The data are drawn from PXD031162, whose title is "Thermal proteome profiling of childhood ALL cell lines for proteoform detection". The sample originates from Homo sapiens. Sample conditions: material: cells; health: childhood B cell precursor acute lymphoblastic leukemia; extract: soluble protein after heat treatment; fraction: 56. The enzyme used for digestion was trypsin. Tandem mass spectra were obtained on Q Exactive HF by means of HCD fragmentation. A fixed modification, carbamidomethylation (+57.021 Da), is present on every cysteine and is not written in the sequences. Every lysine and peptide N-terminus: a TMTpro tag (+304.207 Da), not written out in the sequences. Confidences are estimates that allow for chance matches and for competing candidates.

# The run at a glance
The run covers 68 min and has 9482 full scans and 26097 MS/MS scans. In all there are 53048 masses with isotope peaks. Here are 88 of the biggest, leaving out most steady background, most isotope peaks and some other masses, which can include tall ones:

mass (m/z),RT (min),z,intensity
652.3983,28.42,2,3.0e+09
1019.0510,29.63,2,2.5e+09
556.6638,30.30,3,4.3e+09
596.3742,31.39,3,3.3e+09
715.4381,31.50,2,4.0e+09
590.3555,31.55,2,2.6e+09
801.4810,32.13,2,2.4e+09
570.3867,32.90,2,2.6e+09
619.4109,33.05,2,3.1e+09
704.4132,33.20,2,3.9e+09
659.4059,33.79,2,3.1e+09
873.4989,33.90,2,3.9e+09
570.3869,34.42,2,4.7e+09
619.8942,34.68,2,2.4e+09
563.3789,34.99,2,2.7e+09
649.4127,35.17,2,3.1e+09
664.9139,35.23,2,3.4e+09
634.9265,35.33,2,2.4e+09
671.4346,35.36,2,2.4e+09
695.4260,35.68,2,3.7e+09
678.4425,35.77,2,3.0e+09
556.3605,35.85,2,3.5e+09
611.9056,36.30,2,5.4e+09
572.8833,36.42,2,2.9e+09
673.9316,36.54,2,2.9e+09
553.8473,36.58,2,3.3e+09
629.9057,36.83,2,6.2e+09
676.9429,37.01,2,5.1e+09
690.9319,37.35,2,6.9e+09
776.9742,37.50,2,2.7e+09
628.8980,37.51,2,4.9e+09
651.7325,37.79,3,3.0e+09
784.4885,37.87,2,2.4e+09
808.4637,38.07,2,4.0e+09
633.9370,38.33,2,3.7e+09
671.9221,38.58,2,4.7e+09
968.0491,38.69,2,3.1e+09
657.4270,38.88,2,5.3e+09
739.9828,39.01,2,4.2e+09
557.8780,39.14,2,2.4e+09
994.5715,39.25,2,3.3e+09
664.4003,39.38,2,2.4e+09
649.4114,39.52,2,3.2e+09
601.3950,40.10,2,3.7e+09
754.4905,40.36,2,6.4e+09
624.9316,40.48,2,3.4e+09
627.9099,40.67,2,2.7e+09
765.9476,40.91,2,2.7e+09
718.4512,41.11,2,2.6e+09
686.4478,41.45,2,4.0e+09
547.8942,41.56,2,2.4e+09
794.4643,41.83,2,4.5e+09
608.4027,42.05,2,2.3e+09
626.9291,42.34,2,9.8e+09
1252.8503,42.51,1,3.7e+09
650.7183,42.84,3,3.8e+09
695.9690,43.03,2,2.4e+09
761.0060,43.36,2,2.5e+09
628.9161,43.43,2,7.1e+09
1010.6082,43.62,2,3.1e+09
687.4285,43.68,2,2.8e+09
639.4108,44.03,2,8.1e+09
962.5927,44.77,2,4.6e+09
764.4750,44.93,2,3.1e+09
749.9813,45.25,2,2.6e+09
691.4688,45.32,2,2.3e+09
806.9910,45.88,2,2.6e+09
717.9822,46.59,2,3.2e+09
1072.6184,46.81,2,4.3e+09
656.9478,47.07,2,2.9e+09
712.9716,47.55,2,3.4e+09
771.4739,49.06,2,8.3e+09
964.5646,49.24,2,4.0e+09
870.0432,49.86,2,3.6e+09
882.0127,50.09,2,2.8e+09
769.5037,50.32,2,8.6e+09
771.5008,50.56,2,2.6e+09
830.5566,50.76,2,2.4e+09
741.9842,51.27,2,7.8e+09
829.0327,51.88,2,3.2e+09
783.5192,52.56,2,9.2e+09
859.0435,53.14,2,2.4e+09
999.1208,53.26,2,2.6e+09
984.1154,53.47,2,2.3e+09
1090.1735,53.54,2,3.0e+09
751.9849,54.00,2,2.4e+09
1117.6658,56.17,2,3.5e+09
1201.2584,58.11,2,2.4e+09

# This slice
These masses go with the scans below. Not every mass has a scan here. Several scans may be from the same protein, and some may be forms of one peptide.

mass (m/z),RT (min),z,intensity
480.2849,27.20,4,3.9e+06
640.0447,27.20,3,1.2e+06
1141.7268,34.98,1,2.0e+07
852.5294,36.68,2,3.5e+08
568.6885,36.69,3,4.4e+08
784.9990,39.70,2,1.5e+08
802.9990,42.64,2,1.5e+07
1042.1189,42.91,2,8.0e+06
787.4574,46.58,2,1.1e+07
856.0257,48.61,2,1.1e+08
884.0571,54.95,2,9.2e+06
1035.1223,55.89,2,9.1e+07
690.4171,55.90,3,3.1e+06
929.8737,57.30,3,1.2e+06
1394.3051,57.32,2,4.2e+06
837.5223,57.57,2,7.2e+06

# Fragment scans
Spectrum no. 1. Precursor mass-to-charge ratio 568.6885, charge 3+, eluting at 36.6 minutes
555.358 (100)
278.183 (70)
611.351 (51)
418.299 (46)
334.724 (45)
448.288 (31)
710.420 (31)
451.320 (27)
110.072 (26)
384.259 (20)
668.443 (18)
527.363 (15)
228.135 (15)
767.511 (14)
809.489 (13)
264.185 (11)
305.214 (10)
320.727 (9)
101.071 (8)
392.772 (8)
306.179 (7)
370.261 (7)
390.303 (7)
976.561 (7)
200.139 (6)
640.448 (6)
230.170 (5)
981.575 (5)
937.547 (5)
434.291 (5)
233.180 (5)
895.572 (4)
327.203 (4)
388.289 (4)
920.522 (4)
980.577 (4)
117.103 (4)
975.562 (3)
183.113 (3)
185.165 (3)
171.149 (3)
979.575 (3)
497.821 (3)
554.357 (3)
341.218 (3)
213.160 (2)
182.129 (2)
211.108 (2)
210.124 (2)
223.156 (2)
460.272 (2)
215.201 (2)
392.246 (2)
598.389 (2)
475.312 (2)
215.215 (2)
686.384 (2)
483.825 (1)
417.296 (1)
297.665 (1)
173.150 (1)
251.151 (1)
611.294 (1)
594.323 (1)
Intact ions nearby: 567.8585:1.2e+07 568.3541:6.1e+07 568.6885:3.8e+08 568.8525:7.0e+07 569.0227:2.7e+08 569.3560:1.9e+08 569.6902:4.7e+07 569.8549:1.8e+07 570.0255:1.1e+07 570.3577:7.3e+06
Assignments:
imm(Q): 101.071
imm(H): 110.072
internal-IV-28: 185.165
internal-VQ-28: 200.139
internal-IV: 213.160
internal-HI-28: 223.156
internal-VQ: 228.135
internal-HI: 251.151
b2^2: 278.183
y2-17^2: 297.665
intact tag: 305.214
y2^2: 306.179
internal-VQV: 327.203
b3^2: 334.724
internal-IVQ: 341.218
b4^2: 384.259
a1: 390.303
b1: 418.299
y1-17: 434.291
b5^2: 448.288
y1: 451.320
b6^2: 497.821
a2: 527.363
b2: 555.358
y2-17: 594.323
y2: 611.351
a3: 640.448
b3: 668.443
y3: 710.420
b4: 767.511
y4: 809.489
b5: 895.572
y5-17: 920.522
y5: 937.547
Top hit: LHIVQVVCK
Match confidence: secure
Source protein: Chloride intracellular channel protein 1 (CLIC1, O00299)

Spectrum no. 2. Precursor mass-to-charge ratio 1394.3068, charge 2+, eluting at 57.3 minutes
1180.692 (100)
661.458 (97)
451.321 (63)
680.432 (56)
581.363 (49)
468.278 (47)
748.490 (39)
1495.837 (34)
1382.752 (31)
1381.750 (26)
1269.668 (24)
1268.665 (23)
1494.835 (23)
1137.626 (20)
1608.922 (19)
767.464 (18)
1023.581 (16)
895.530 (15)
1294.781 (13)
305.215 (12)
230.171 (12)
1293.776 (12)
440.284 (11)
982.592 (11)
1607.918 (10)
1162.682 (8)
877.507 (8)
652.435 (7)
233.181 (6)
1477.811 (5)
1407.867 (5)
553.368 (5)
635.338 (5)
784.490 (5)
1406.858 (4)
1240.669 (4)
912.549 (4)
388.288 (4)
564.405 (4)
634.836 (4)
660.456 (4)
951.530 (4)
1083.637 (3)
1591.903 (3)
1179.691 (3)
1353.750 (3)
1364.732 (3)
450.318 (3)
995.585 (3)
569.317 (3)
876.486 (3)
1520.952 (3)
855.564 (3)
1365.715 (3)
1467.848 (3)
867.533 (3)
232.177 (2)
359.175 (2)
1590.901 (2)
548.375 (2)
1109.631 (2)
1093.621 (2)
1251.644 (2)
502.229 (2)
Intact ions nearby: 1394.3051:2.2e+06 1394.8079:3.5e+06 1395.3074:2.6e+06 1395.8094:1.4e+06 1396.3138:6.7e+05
Assignments:
intact tag: 305.215
internal-NML: 359.175
a1: 440.284
y1: 451.321
b1: 468.278
a2: 553.368
y2: 564.405
b2: 581.363
a3: 652.435
y3: 661.458
b3: 680.432
y4: 748.490
b4: 767.464
a5: 867.533
b5-18: 877.507
b5: 895.530
y6: 982.592
a6: 995.585
b6: 1023.581
y7: 1083.637
a7: 1109.631
b7: 1137.626
y8-18: 1162.682
y8: 1180.692
a8: 1240.669
b8-17: 1251.644
b8: 1268.665
b8+i: 1269.668
y9: 1293.776
y9+i: 1294.781
a9: 1353.750
b9-17: 1364.732
b9: 1381.750
b9+i: 1382.752
y10: 1406.858
y10+i: 1407.867
b10-17: 1477.811
b10: 1494.835
b10+i: 1495.837
b11-17: 1590.901
b11-17+i: 1591.903
b11: 1607.918
b11+i: 1608.922
Top hit: YLVSQQNMLLIPTSFSPLK
Match confidence: secure
Source protein: Protein NipSnap homolog 3A (NIPSNAP3A, Q9UFN0)

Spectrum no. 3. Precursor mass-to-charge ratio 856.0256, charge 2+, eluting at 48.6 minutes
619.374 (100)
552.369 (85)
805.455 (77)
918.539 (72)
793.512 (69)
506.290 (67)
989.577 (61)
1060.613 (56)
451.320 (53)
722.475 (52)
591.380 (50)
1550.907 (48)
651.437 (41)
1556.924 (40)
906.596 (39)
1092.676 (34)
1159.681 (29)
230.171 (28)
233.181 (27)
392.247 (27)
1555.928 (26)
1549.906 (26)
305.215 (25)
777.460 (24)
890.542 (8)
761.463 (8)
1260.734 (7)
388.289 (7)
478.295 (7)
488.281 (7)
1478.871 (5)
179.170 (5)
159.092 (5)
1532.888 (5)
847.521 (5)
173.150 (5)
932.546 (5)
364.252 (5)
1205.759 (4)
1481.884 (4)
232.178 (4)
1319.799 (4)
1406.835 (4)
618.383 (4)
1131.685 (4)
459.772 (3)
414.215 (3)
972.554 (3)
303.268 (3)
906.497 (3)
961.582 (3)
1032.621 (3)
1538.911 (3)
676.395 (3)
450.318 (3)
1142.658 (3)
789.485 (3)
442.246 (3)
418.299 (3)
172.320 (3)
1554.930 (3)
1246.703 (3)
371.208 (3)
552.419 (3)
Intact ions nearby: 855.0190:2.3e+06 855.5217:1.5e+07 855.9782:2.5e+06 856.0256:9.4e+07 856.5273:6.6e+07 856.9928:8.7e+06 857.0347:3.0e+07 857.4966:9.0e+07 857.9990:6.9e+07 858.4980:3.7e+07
Assignments:
imm(W): 159.092
intact tag: 305.215
a1: 364.252
internal-WLA: 371.208
b1: 392.247
internal-NIW: 414.215
internal-WLAA: 442.246
y1: 451.320
a2: 478.295
b2-18: 488.281
b2: 506.290
y2: 552.369
a3: 591.380
b3: 619.374
y3: 651.437
y4: 722.475
a4: 777.460
y5: 793.512
b4: 805.455
a5: 890.542
y6: 906.596
b5: 918.539
a6: 961.582
b6-17: 972.554
b6: 989.577
a7: 1032.621
b7: 1060.613
y7: 1092.676
a8: 1131.685
b8-17: 1142.658
b8: 1159.681
y8: 1205.759
b9: 1260.734
y9: 1319.799
Top hit: SNIWLAAVTK
Match confidence: secure
Source protein: AP-2 complex subunit mu (AP2M1, Q96CW1)

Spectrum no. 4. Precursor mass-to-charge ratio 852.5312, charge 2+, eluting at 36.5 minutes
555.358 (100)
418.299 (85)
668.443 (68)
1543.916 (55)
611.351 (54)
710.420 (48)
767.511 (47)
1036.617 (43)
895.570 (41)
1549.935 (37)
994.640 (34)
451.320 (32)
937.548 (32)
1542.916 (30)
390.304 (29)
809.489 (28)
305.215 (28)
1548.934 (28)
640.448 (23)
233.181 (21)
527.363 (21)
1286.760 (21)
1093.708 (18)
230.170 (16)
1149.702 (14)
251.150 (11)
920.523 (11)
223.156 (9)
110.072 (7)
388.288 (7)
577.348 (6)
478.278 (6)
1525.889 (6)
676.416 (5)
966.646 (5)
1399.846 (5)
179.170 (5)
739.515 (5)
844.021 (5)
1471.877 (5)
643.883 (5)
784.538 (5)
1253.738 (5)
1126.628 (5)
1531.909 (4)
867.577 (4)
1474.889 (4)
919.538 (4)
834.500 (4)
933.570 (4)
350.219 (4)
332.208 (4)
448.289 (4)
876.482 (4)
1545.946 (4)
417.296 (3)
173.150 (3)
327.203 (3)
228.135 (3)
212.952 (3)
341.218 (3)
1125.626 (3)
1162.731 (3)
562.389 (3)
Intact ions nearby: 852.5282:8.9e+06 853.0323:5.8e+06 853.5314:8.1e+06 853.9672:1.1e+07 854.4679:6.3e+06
Same neutral mass as scan 1, in a different charge state and at about the same time. Shared peaks include scan 1's b4, b5, b5^2, y1, y2, y3, y4 and y5.
Assignments:
imm(H): 110.072
internal-HI-28: 223.156
internal-VQ: 228.135
internal-HI: 251.150
intact tag: 305.215
internal-VQV: 327.203
internal-IVQ: 341.218
internal-HIV: 350.219
a1: 390.304
b1: 418.299
b5^2: 448.289
y1: 451.320
internal-HIVQ: 478.278
a2: 527.363
b2: 555.358
y2: 611.351
a3: 640.448
y8^2: 643.883
b3: 668.443
y3: 710.420
a4: 739.515
b4: 767.511
y4: 809.489
prec-17^2: 844.021
a5: 867.577
b5: 895.570
y5-17: 920.523
y5: 937.548
a6: 966.646
b6: 994.640
y6: 1036.617
b7: 1093.708
y7: 1149.702
b8: 1253.738
y8: 1286.760
Top hit: LHIVQVVCK
Match confidence: secure
Source protein: Chloride intracellular channel protein 1 (CLIC1, O00299)

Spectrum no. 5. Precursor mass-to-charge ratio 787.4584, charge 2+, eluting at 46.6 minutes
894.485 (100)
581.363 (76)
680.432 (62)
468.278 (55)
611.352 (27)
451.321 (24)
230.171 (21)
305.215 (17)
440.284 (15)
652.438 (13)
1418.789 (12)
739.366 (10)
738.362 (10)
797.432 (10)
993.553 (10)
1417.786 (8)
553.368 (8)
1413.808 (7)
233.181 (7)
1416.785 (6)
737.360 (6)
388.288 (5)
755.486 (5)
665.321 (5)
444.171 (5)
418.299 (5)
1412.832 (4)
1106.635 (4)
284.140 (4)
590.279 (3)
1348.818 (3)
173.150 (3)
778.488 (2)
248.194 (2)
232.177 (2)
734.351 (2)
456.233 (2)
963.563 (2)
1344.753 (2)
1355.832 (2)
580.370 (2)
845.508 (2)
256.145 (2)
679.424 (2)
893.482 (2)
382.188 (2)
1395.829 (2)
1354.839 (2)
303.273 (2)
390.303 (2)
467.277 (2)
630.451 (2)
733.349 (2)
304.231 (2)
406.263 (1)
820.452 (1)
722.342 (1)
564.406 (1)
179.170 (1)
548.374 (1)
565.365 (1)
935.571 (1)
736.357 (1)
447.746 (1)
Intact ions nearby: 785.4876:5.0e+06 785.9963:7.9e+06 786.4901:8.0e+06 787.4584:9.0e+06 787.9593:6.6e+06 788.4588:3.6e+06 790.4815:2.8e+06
Assignments:
internal-PW-28: 256.145
internal-PW: 284.140
intact tag: 305.215
a1: 440.284
internal-PWC: 444.171
y4^2: 447.746
y1: 451.321
b1: 468.278
a2: 553.368
b2: 581.363
y2: 611.352
a3: 652.438
b3: 680.432
y3: 797.432
y4: 894.485
a5: 935.571
b5: 963.563
y5: 993.553
y6: 1106.635
Top hit: YLVPWCK
Match confidence: secure
Source protein: Protein NipSnap homolog 3A (NIPSNAP3A, Q9UFN0)

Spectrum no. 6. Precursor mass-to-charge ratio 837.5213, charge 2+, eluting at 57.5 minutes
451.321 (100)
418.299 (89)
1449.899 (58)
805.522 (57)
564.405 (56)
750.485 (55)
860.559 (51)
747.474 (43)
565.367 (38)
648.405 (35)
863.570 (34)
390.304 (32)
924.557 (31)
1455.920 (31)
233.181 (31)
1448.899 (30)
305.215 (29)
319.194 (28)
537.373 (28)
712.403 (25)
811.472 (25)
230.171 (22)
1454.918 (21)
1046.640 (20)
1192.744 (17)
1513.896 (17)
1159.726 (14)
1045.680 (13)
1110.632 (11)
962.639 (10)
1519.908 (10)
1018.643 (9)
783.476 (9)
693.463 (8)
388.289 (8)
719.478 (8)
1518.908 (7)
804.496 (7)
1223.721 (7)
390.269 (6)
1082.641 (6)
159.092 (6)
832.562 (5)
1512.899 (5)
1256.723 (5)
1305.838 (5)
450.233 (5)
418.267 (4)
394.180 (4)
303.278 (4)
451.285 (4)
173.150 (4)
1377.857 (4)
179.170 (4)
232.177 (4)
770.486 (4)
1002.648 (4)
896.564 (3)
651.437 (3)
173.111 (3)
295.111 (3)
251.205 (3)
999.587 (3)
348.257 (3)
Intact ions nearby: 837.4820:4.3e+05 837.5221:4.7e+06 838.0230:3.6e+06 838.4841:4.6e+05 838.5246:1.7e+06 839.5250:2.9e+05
Assignments:
imm(W): 159.092
internal-FM[Oxidation]: 295.111
intact tag: 305.215
a1: 390.304
internal-FM[Oxidation]V: 394.180
b1: 418.299
y1: 451.321
a2: 537.373
y2: 564.405
b2: 565.367
b3-64: 648.405
b3: 712.403
b4-64: 747.474
y3: 750.485
a4: 783.476
prec-64^2: 805.522
b4: 811.472
b5-64: 860.559
y4: 863.570
a5: 896.564
b5: 924.557
y5: 962.639
y6-64: 1045.680
b6-64: 1046.640
a6: 1082.641
b6: 1110.632
b7-64: 1159.726
y7-64: 1192.744
b7: 1223.721
Top hit: LFM[Oxidation]VLWLK
Match confidence: secure
Source protein: Chloride intracellular channel protein 1 (CLIC1, O00299)

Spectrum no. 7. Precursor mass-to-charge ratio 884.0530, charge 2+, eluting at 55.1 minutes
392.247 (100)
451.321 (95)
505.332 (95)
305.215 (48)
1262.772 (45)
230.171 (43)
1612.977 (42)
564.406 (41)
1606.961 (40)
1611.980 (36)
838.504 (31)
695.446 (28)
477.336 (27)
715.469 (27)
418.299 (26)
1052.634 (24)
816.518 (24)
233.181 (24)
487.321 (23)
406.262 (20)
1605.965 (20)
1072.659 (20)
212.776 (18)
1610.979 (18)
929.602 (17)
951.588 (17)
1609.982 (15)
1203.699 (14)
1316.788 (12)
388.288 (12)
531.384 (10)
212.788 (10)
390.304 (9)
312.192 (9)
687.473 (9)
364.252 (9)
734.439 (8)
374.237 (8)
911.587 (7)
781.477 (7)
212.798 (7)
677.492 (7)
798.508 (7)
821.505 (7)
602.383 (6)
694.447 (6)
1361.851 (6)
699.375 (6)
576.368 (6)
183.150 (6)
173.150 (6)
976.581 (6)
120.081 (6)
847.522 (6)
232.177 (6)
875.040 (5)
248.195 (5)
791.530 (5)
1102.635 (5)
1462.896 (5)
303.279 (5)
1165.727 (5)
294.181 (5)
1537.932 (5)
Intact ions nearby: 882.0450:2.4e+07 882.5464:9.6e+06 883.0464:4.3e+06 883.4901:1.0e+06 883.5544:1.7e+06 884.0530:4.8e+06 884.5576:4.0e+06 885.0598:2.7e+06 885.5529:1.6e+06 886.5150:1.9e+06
Assignments:
internal-PIT-18: 294.181
intact tag: 305.215
internal-PIT: 312.192
a1: 364.252
b1: 392.247
y1: 451.321
a2: 477.336
b2-18: 487.321
b2: 505.332
y2: 564.406
b3: 602.383
a4: 687.473
y3: 695.446
internal-PITIE[Methyl]M: 699.375
b4: 715.469
b5-18: 798.508
b5: 816.518
y4: 838.504
prec-18^2: 875.040
b6-18: 911.587
b6: 929.602
y5: 951.588
y6: 1052.634
b7: 1072.659
y7: 1165.727
b8: 1203.699
y8: 1262.772
b9: 1316.788
Top hit: SLPITIE[Methyl]MLK
Match confidence: probable
Source protein: Phosphatase and actin regulator 4 (PHACTR4, Q8IZ21)

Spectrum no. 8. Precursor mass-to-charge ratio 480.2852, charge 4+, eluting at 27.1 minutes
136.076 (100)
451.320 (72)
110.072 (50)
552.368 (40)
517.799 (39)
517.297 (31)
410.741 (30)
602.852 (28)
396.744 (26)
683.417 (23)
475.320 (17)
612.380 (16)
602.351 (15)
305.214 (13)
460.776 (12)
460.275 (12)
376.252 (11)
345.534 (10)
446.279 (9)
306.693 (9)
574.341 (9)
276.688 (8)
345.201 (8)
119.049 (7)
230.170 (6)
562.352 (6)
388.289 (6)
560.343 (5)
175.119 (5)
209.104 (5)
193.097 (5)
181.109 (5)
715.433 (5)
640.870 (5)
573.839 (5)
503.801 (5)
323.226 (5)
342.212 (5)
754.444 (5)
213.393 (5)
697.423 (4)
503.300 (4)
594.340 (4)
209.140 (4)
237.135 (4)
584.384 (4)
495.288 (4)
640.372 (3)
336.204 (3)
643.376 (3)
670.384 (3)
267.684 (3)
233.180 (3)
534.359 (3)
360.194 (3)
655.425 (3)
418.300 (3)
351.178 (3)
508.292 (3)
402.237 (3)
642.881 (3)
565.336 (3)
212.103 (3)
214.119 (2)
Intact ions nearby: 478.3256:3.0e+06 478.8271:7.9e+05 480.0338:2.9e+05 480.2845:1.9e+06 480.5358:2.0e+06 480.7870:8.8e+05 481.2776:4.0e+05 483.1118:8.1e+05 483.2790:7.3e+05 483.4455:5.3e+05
Assignments:
imm(H): 110.072
imm(Y): 136.076
internal-HA-28: 181.109
internal-HA: 209.104
internal-VH-28: 209.140
internal-VN: 214.119
internal-VH: 237.135
y2-18^2: 267.684
y2^2: 276.688
intact tag: 305.214
b3^2: 306.693
b4^2: 342.212
b7^3: 345.201
internal-HVN: 351.178
b1: 376.252
b5^2: 410.741
y1: 451.320
b6^2: 460.275
b6^2+i: 460.776
b2: 475.320
b7-18^2: 508.292
b7^2: 517.297
b7^2+i: 517.799
y2-18: 534.359
y2: 552.368
b8^2: 573.839
a3: 584.384
b9^2: 602.351
b3: 612.380
a4: 655.425
b4: 683.417
y3-18: 697.423
y3: 715.433
y4-18: 754.444
Top hit: AVHAHVNLGYTK
Match confidence: secure
Source protein: Protein NipSnap homolog 3A (NIPSNAP3A, Q9UFN0)

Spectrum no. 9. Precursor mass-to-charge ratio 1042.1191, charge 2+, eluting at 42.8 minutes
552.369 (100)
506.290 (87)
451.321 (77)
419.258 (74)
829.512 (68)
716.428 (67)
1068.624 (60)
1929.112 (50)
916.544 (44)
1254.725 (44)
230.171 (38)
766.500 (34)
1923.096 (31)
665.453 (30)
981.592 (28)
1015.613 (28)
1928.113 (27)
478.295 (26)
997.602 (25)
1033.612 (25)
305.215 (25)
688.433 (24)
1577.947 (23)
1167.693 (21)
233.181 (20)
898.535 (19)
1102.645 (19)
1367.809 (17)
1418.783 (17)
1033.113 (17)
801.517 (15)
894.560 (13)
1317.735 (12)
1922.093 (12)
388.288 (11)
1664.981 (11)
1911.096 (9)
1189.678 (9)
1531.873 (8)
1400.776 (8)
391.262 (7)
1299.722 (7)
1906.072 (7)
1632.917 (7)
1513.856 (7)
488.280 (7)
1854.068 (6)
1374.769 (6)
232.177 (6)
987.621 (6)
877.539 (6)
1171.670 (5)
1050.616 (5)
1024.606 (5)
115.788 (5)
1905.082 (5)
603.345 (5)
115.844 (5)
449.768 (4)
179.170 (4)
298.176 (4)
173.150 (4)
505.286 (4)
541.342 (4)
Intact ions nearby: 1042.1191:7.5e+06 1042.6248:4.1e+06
Assignments:
internal-SPL: 298.176
intact tag: 305.215
a1: 391.262
b1: 419.258
y1: 451.321
a2: 478.295
b2-18: 488.280
b2: 506.290
y2: 552.369
b3: 603.345
y3: 665.453
a4: 688.433
b4: 716.428
y4: 766.500
a5: 801.517
b5: 829.512
y5-17: 877.539
y5: 894.560
b6-18: 898.535
b6: 916.544
y6: 981.592
a7: 987.621
b7-18: 997.602
b7: 1015.613
prec-18^2: 1033.113
prec-17^2: 1033.612
y7-18: 1050.616
y7: 1068.624
b8: 1102.645
y8: 1167.693
b9-18: 1171.670
b9: 1189.678
y9: 1254.725
b10-18: 1299.722
b10: 1317.735
y10: 1367.809
b11-18: 1400.776
b11: 1418.783
b12-18: 1513.856
b12: 1531.873
y12: 1577.947
b13: 1632.917
y13: 1664.981
Top hit: NSPLLSVSSQTITK
Match confidence: secure
Source protein: RING finger protein 214 (RNF214, Q8ND24)

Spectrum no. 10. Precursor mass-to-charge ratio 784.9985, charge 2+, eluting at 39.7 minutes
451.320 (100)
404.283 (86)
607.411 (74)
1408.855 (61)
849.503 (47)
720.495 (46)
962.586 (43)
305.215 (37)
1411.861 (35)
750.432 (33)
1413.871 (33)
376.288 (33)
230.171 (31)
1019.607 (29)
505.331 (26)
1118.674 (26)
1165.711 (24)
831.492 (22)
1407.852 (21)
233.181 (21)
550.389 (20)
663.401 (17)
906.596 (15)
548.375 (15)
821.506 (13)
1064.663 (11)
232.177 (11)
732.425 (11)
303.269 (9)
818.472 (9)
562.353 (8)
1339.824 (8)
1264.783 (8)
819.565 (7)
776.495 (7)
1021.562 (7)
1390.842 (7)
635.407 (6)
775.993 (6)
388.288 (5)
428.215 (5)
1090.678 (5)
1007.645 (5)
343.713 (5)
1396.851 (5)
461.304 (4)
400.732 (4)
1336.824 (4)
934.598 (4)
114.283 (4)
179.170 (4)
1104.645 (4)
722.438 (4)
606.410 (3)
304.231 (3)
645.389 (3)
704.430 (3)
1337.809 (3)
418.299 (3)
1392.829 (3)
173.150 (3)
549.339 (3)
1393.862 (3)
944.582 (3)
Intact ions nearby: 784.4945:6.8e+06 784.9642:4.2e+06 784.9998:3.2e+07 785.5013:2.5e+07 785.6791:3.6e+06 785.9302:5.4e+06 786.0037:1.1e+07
Assignments: no ion series assigned
Top hit: no reliable match

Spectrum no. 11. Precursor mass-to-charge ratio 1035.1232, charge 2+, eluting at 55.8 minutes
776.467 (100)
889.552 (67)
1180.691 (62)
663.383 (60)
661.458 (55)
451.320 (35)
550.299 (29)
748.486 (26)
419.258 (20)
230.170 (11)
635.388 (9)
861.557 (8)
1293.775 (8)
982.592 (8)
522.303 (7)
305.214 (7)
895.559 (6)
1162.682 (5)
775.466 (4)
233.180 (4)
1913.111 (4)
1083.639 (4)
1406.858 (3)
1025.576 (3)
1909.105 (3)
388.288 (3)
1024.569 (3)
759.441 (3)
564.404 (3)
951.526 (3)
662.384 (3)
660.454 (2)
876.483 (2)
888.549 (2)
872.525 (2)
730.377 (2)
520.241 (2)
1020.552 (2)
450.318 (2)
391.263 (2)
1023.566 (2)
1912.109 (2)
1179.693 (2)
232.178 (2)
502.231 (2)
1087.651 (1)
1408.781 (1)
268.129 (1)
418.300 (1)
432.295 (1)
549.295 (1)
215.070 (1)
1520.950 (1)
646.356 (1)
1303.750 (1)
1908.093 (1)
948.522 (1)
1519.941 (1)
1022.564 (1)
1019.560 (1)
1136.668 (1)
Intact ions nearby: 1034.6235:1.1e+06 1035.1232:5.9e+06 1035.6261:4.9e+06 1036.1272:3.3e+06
Relative to scan 2, the neutral mass is about 718.37 Da lighter. Shared peaks include scan 2's y2, y3, y4, y6, y7, y8, y9 and y10. Moved by the same mass: that scan's b7 to 419.258 (b1 here), b8 to 550.299 (b2 here), b9 to 663.383 (b3 here), b10 to 776.467 (b4 here), b11 to 889.552 (b5 here).
Assignments:
intact tag: 305.214
a1: 391.263
b1: 419.258
y1: 451.320
internal-PTSFS: 520.241
a2: 522.303
b2: 550.299
y2: 564.404
a3: 635.388
b3-17: 646.356
y3: 661.458
b3: 663.383
y4: 748.486
b4-17: 759.441
b4: 776.467
a5: 861.557
b5-17: 872.525
b5: 889.552
y5: 895.559
y6: 982.592
y7: 1083.639
b7: 1087.651
y8-18: 1162.682
y8: 1180.691
y9: 1293.775
b9-18: 1303.750
y10: 1406.858
b10: 1408.781
y11: 1519.941
y11+i: 1520.950
Top hit: NMLLIPTSFSPLK
Match confidence: secure
Source protein: Protein NipSnap homolog 3A (NIPSNAP3A, Q9UFN0)

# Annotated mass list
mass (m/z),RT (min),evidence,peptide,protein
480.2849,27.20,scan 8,AVHAHVNLGYTK,NIPSNAP3A
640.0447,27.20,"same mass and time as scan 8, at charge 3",AVHAHVNLGYTK,NIPSNAP3A
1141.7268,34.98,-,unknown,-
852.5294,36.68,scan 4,LHIVQVVCK,CLIC1
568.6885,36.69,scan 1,LHIVQVVCK,CLIC1
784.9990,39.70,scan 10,unknown,-
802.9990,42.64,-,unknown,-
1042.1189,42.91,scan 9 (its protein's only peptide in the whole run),NSPLLSVSSQTITK,RNF214 (rests on one peptide)
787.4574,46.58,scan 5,YLVPWCK,NIPSNAP3A
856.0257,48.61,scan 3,SNIWLAAVTK,AP2M1
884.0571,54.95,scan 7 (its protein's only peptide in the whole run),SLPITIE[Methyl]MLK,PHACTR4 (rests on one peptide)
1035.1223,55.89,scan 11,NMLLIPTSFSPLK,NIPSNAP3A
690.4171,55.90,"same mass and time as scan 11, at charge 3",NMLLIPTSFSPLK,NIPSNAP3A
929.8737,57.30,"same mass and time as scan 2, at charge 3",YLVSQQNMLLIPTSFSPLK,NIPSNAP3A
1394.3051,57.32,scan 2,YLVSQQNMLLIPTSFSPLK,NIPSNAP3A
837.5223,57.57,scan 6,LFM[Oxidation]VLWLK,CLIC1

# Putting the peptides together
- Scans 1, 4 and 6: 2 peptides of Chloride intracellular channel protein 1 (CLIC1, O00299). These scans cover residues 30-37 and 184-192 of its 241 residues.
- Scans 2, 5, 8 and 11: 4 peptides of Protein NipSnap homolog 3A (NIPSNAP3A, Q9UFN0). These scans cover residues 130-136, 168-179 and 229-247 of its 247 residues.